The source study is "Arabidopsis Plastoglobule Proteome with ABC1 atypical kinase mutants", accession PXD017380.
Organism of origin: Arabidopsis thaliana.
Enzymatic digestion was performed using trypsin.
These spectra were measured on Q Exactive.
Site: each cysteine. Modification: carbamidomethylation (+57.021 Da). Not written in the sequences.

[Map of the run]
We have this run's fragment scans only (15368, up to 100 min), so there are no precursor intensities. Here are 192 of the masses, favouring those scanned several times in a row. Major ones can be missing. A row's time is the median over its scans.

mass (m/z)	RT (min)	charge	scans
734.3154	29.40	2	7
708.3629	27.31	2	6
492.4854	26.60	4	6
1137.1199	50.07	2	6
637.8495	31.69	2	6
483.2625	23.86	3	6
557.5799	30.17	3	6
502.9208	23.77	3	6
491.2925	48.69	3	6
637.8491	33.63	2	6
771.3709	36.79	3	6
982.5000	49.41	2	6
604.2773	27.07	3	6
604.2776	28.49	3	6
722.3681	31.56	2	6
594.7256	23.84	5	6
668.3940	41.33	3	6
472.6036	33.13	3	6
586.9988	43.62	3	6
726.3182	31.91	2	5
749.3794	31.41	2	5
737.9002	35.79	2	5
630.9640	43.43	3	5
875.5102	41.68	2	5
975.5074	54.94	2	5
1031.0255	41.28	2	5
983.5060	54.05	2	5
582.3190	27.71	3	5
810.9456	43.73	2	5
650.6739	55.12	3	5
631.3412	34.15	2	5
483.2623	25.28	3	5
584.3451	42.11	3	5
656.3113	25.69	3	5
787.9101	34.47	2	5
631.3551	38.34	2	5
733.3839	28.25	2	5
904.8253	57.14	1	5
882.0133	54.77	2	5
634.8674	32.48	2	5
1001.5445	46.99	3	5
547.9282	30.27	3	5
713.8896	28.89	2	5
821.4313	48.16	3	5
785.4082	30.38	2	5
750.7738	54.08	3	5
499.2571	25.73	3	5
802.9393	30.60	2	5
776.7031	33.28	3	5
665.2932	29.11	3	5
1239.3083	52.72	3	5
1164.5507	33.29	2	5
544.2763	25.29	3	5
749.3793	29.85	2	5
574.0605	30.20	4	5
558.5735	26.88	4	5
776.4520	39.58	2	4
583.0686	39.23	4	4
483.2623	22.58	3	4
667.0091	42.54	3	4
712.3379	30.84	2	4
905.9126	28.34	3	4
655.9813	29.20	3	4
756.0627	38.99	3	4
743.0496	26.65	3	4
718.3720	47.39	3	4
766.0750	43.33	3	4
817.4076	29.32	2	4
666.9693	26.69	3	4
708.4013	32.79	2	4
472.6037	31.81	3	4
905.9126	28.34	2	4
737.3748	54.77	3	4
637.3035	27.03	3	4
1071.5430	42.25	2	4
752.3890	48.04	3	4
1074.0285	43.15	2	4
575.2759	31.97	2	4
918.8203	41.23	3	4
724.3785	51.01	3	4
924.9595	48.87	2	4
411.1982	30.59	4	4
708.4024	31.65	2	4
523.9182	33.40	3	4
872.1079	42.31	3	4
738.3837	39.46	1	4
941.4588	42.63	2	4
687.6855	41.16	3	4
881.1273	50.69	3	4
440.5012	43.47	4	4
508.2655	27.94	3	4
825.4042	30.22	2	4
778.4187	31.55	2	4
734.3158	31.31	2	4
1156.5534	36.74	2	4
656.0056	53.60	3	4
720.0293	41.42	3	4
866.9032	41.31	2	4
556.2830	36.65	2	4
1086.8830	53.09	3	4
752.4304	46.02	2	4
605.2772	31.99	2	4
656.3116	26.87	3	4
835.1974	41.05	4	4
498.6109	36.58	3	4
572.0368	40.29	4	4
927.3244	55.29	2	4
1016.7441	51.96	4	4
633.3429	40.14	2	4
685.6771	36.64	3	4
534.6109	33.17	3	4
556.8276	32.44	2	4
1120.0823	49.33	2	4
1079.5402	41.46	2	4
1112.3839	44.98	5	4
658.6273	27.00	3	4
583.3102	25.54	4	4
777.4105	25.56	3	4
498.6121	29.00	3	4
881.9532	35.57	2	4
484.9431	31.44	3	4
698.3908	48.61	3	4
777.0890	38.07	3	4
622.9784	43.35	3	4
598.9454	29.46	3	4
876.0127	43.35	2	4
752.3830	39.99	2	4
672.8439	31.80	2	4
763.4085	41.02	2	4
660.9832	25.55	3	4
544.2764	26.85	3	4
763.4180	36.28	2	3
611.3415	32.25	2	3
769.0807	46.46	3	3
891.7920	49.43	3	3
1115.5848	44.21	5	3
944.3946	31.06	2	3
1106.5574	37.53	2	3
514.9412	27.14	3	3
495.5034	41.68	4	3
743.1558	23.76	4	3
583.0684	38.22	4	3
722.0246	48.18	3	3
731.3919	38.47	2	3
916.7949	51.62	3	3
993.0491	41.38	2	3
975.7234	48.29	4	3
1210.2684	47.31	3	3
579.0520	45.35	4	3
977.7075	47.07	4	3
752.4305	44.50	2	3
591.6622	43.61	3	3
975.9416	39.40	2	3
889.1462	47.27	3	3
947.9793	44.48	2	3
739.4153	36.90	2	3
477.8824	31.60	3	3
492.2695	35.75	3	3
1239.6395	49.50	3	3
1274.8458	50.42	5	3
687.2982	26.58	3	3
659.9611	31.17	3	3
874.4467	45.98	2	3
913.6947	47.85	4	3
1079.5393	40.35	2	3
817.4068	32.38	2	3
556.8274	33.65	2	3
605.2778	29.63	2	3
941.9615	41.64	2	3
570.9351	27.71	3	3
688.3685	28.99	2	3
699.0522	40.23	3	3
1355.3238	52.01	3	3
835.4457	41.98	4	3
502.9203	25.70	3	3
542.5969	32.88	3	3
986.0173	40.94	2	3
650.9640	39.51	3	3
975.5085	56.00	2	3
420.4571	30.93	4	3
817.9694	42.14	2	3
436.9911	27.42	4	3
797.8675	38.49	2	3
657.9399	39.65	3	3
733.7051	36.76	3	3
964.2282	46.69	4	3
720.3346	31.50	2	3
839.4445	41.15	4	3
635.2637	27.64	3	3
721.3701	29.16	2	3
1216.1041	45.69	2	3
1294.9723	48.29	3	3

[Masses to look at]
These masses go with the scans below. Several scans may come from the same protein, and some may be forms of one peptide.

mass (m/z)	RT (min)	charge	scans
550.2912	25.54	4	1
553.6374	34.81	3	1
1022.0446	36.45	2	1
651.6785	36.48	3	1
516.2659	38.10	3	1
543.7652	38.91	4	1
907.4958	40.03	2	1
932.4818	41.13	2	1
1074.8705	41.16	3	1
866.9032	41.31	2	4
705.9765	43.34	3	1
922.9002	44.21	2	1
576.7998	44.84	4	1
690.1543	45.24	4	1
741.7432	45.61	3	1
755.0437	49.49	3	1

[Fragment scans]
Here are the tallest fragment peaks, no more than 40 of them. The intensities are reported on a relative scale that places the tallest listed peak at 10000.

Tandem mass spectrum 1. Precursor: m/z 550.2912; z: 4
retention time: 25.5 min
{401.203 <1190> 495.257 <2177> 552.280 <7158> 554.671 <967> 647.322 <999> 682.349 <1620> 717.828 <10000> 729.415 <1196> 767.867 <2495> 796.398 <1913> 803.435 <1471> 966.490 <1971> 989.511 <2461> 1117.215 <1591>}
Peptide candidates:
#1 AHTISHATLGLTQANSVDHPK (0.60)
#2 something else (0.40)
Peak labels: b10 989.511, b10^2 495.257, y7 796.398, y6 682.349, b8-H2O^2 401.203, b6 647.322

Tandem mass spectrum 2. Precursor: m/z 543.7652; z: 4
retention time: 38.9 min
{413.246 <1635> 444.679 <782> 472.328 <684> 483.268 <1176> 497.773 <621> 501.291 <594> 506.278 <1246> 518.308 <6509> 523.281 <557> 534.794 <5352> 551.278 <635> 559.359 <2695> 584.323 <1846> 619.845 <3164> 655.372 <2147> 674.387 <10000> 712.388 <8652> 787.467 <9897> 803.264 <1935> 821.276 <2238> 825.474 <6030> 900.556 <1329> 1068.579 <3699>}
Peptide candidates:
#1 AGSM(ox)DNGDGIAVGWLGHPVFR (0.90)
Peak labels: y6 712.388, y4 518.308, y7 825.474, y9^2 534.794, y9 1068.579, y11^2 619.845, b9 821.276, y5 655.372, b9-H2O 803.264, y10^2 584.323, y7^2 413.246, y8^2 506.278, y8-NH3^2 497.773, y4-NH3 501.291

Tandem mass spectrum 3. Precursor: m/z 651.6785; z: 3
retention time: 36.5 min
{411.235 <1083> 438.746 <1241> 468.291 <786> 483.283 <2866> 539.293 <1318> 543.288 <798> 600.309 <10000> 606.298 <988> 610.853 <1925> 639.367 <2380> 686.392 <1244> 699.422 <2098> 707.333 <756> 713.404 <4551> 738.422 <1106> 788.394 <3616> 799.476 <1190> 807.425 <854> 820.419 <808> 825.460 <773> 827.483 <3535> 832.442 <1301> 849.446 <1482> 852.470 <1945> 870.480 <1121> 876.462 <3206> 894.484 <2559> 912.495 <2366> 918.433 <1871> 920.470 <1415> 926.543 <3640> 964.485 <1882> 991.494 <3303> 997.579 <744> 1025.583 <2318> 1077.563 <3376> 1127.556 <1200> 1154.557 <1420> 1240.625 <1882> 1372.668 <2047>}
Peptide candidates:
#1 IPEKLAFYDYIGNNPAK (0.99)
Peak labels: y6 600.309, y7 713.404, b9 1077.563, y9 991.494, y8 876.462, y12 1372.668, b10 1240.625, y10 1154.557, y16^2 920.470, b9^2 539.293, int. PEKLAF 686.392, b7 799.476, y4-H2O 411.235, y14^2 807.425, y5 543.288, b4 468.291

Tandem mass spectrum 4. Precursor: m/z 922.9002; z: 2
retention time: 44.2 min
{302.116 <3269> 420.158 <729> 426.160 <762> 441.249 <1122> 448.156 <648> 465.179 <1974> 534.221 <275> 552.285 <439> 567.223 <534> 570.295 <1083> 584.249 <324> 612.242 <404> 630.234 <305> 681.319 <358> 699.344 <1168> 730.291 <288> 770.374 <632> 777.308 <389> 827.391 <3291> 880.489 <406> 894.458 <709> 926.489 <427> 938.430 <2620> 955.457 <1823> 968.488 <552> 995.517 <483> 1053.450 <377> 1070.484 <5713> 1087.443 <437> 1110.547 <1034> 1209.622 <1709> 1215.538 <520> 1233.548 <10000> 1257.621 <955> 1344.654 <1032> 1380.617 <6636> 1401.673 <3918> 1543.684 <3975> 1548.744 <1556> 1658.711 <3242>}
Peptide candidates:
#1 WDYFYDQGAEEFFK (0.99)
Peak labels: y10 1233.548, y11 1380.617, y9 1070.484, y12 1543.684, y7 827.391, b2 302.116, y13 1658.711, y8-NH3 938.430, b3 465.179, y8 955.457, y5 699.344, y3 441.249, y4 570.295, y6 770.374, y10-H2O 1215.538, y4-H2O 552.285, b4 612.242, y9-NH3 1053.450, a4 584.249

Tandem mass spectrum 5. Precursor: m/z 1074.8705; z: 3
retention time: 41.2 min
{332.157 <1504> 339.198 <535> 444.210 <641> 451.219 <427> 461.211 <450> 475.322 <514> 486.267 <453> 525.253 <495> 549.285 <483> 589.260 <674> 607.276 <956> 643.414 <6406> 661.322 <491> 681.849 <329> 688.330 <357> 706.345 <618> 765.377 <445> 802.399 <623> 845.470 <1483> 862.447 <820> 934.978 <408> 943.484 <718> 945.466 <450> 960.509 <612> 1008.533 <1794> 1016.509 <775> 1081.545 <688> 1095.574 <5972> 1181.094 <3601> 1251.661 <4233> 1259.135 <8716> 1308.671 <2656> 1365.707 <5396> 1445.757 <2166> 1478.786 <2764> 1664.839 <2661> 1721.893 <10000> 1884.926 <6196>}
Peptide candidates:
#1 YSVEQVGVTVEFYGGELNGVSYSDPATVKK (0.99)
Peak labels: y17 1721.893, y24^2 1259.135, y6 643.414, y18 1884.926, y10 1095.574, y13 1365.707, y12 1251.661, y22^2 1181.094, y14 1478.786, y16 1664.839, y25^2 1308.671, y9 1008.533, b3-H2O 332.157, y8 845.470, b5 607.276, b8 862.447, y19^2 1016.509, b5-H2O 589.260, int. SVEQ 444.210, b6 706.345, y4 475.322, b9-H2O 945.466, b4-H2O 461.211, b6-H2O 688.330

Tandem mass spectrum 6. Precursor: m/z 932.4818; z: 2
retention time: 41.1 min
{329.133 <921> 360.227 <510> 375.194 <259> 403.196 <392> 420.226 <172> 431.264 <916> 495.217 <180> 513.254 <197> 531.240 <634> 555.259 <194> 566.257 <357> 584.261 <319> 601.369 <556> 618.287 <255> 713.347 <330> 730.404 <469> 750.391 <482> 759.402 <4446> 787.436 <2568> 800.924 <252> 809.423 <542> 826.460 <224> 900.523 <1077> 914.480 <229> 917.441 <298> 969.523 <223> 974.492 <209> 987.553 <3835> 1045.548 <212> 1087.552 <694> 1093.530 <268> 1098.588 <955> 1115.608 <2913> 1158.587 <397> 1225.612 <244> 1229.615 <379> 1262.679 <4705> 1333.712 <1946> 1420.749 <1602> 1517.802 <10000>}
Peptide candidates:
#1 SASTPSAFQSLGEAVAAAAK (0.99)
Peak labels: y16 1517.802, y13 1262.679, y16^2 759.402, y11 987.553, y12 1115.608, y9 787.436, y14 1333.712, y15 1420.749, y10 900.523, y12-NH3 1098.588, y5 431.264, b6 531.240, y7 601.369, y4 360.227, y16-H2O^2 750.391, y8 730.404, int. PSAF 403.196, b7-H2O 584.261, int. PSAFQS 618.287, y17-H2O^2 800.924

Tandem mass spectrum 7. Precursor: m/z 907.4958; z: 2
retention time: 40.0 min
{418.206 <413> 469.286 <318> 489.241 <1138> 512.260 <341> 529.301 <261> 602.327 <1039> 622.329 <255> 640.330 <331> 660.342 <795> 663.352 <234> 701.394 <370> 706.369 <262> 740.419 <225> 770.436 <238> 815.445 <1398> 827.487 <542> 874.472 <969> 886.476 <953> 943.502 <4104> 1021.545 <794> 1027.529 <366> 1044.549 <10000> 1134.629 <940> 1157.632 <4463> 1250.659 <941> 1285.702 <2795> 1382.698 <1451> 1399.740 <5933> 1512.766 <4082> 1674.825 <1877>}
Peptide candidates:
#1 STLLNQLTGANVLAENR (0.99)
Peak labels: y10 1044.549, y13 1399.740, y11 1157.632, y9 943.502, y12 1285.702, y13-NH3 1382.698, y7 815.445, y4 489.241, y5 602.327, y8 886.476, y3 418.206, y6 701.394, y10-NH3 1027.529, b6-NH3 640.330, b5 529.301, b7 770.436

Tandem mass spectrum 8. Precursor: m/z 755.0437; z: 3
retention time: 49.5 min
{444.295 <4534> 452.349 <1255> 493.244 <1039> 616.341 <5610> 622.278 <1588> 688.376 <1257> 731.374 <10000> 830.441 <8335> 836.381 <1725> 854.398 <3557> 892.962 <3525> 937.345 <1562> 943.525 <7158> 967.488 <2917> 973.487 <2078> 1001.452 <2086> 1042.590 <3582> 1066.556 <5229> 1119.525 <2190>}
Peptide candidates: none found

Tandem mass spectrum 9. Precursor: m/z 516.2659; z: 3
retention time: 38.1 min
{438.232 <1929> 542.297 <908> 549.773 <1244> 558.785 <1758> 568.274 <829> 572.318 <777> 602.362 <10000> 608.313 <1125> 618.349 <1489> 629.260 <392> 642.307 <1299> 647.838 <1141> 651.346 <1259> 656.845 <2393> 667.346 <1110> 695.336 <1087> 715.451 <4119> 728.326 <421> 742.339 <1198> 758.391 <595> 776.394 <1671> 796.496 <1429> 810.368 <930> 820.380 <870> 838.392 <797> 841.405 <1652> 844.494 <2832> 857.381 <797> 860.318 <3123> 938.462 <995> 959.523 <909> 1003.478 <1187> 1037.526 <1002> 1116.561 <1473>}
Peptide candidates:
#1 SFPVLFDVDKVEK plus an aluminium ion in place of three protons (+23.958 Da), site not determined (0.40)
#2 something else (0.60)
Peak labels: y11^2 656.845, y11^3 438.232, y9^2 558.785, y5 618.349, y9 1116.561, y9-H2O^2 549.773, y8 1003.478, y11-H2O^2 647.838, y10^2 608.313, int. PVLFD(al)V 695.336, y7-H2O 838.392

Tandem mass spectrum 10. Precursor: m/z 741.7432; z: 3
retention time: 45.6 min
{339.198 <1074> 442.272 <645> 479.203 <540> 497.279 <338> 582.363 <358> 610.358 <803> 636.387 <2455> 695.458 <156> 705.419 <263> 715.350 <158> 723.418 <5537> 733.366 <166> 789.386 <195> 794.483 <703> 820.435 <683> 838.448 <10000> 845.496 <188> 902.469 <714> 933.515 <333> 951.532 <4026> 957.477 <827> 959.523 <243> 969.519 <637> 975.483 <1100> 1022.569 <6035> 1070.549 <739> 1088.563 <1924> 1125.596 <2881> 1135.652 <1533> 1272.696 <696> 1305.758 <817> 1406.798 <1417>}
Peptide candidates:
#1 RVVDAEAPLAIVVPARGSSCR (0.60)
#2 something else (0.40)
Peak labels: b8 838.448, b10 1022.569, b9 951.532, y10 1088.563, b11 1135.652, y10-H2O 1070.549, y12 1272.696, b8-H2O 820.435, b9-H2O 933.515

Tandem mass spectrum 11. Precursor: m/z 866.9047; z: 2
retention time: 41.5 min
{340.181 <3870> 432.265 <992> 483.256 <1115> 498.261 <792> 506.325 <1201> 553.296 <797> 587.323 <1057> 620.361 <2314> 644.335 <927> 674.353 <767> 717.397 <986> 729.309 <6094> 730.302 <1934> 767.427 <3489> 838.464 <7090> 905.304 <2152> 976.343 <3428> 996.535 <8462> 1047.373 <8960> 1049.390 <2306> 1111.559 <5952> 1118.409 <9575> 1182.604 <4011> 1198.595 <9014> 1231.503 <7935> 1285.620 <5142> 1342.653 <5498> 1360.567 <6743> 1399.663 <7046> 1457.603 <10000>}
Peptide candidates:
#1 ADFGGSSDGTAFNFLAR (0.99)
Peak labels: y11 1198.595, y9 996.535, y7 838.464, y14 1399.663, y10 1111.559, y13 1342.653, y12 1285.620, y6 767.427, y5 620.361

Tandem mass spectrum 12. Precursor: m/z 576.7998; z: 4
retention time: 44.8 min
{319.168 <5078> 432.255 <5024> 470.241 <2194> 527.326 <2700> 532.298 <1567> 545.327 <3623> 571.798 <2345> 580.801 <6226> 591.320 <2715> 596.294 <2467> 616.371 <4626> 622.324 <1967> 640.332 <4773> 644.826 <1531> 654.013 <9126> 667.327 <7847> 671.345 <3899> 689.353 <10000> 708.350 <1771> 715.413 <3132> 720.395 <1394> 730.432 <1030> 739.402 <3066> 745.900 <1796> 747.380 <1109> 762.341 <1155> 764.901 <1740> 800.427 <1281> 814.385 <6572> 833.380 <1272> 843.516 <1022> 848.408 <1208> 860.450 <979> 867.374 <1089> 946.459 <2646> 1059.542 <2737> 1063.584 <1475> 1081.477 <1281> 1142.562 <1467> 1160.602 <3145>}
Peptide candidates: unassigned

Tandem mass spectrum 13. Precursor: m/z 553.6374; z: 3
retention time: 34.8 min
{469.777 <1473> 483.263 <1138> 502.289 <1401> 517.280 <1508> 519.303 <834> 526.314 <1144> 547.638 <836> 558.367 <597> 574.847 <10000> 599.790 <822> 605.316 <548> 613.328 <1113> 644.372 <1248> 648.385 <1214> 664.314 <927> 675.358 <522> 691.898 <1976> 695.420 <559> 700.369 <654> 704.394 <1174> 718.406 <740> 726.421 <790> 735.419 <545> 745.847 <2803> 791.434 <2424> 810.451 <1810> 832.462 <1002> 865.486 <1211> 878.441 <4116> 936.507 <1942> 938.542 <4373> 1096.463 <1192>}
Peptide candidates:
#1 EFSFPIKDHLQLGK (0.99)
Peak labels: y10^2 574.847, y8 938.542, y12^2 691.898, y7 810.451, y8^2 469.777, y11^2 648.385, y9^2 526.314, prec-H2O^3 547.638, y5 558.367, y6 695.420

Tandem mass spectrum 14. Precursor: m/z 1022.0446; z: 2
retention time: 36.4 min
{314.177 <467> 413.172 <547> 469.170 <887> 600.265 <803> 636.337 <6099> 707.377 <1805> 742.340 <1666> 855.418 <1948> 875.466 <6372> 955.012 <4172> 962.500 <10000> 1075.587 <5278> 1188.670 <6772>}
Peptide candidates:
#1 AALEQNDILISPAAPSAAYK (0.90)
Peak labels: y10 962.500, y12 1188.670, y9 875.466, y6 636.337, y11 1075.587, b8 855.418, y7 707.377, b7 742.340

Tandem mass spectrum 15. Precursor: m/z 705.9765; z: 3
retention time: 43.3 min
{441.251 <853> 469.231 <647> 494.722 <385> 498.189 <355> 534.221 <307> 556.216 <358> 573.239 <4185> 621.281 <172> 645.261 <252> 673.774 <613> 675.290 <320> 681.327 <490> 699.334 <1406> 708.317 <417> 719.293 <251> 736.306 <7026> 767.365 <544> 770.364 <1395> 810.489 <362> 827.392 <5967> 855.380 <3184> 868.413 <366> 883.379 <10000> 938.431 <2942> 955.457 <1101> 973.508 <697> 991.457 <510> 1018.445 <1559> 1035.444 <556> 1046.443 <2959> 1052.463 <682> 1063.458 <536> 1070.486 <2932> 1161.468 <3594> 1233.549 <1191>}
Compared with scan 4, this peptide measures about 271.12 Da heavier. Recurring here: scan 4's y3, y5, y6, y7, y8, y9 and y10. Shifted by that mass: scan 4's b2 to 573.239 (b4 here), b3 to 736.306 (b5 here), b4 to 883.379 (b6 here).
Peptide candidates:
#1 DRWDYFYDQGAEEFFK (0.99)
Peak labels: b6 883.379, b5 736.306, y7 827.392, b4 573.239, b8 1161.468, a6 855.380, b7 1046.443, y8-NH3 938.431, y9 1070.486, a7 1018.445, y5 699.334, y6 770.364, y10 1233.549, y8 955.457, y3 441.251, y9-H2O 1052.463, y8-H2O^2 469.231, b10^2 673.774, y5-H2O 681.327, b4-NH3 556.216, b9^2 645.261, int. RWDY 621.281

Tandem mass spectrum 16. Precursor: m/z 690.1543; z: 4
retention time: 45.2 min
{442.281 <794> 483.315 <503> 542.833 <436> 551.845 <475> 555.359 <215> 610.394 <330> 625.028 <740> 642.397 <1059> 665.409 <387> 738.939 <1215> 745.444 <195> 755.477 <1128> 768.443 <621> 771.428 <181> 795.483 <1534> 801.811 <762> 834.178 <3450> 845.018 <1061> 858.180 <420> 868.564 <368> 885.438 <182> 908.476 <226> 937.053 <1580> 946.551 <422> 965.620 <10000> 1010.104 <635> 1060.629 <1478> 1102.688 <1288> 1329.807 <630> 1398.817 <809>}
Peptide candidates:
#1 ADAPGLITKW(ox)VLFNLHPLLSIGLPR (0.60)
#2 something else (0.40)
Peak labels: y9 965.620, y22^3 834.178, y16-H2O^2 937.053, y14^2 795.483, y18^2 1060.629, y10 1102.688, y13^2 738.939, y7 755.477, y15^2 845.018, y6 642.397, y4 442.281, y21^3 801.811, y17^2 1010.104, y12 1329.807, y9^2 483.315, y10^2 551.845, y10-H2O^2 542.833, y12^2 665.409, y8 868.564, int. PGLITK 610.394, y5 555.359

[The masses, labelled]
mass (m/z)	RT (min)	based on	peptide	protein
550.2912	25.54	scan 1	AHTISHATLGLTQANSVDHPK (uncertain)	LAP2, if the peptide is right
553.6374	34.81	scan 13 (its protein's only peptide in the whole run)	EFSFPIKDHLQLGK	OVA7 (rests on one peptide)
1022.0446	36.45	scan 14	AALEQNDILISPAAPSAAYK	GATA
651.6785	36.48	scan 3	IPEKLAFYDYIGNNPAK	psbB
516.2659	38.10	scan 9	SFPVLFDVDKVEK with an aluminium ion in place of three protons (+23.958 Da); the site is not settled (only a guess)	CYP74A, if the peptide is right
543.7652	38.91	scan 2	AGSM(ox)DNGDGIAVGWLGHPVFR	psbB
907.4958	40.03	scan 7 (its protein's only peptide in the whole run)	STLLNQLTGANVLAENR	HFLX (rests on one peptide)
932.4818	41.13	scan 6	SASTPSAFQSLGEAVAAAAK	LAP2 (or a close relative)
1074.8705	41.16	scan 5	YSVEQVGVTVEFYGGELNGVSYSDPATVKK	psbB
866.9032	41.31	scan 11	ADFGGSSDGTAFNFLAR	CYP74A
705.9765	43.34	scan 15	DRWDYFYDQGAEEFFK	CYP74A
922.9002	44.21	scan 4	WDYFYDQGAEEFFK	CYP74A
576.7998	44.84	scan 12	unknown	-
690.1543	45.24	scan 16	ADAPGLITKW(ox)VLFNLHPLLSIGLPR (uncertain)	CYP74A, if the peptide is right
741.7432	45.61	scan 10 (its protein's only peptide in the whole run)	RVVDAEAPLAIVVPARGSSCR (uncertain)	AAE17, if the peptide is right (rests on one peptide)
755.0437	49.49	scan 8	unknown	-

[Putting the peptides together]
- Scans 2, 3 and 5: 3 peptides of Photosystem II CP47 reaction center protein (psbB, P56777). These scans cover residues 305-321, 327-347 and 390-419 of its 508 residues.
- Scans 4, 11 and 15: 3 peptides of Allene oxide synthase, chloroplastic (CYP74A, Q96242). These scans cover residues 71-86 and 207-223 of its 518 residues. Scans 9 and 16 may belong here too.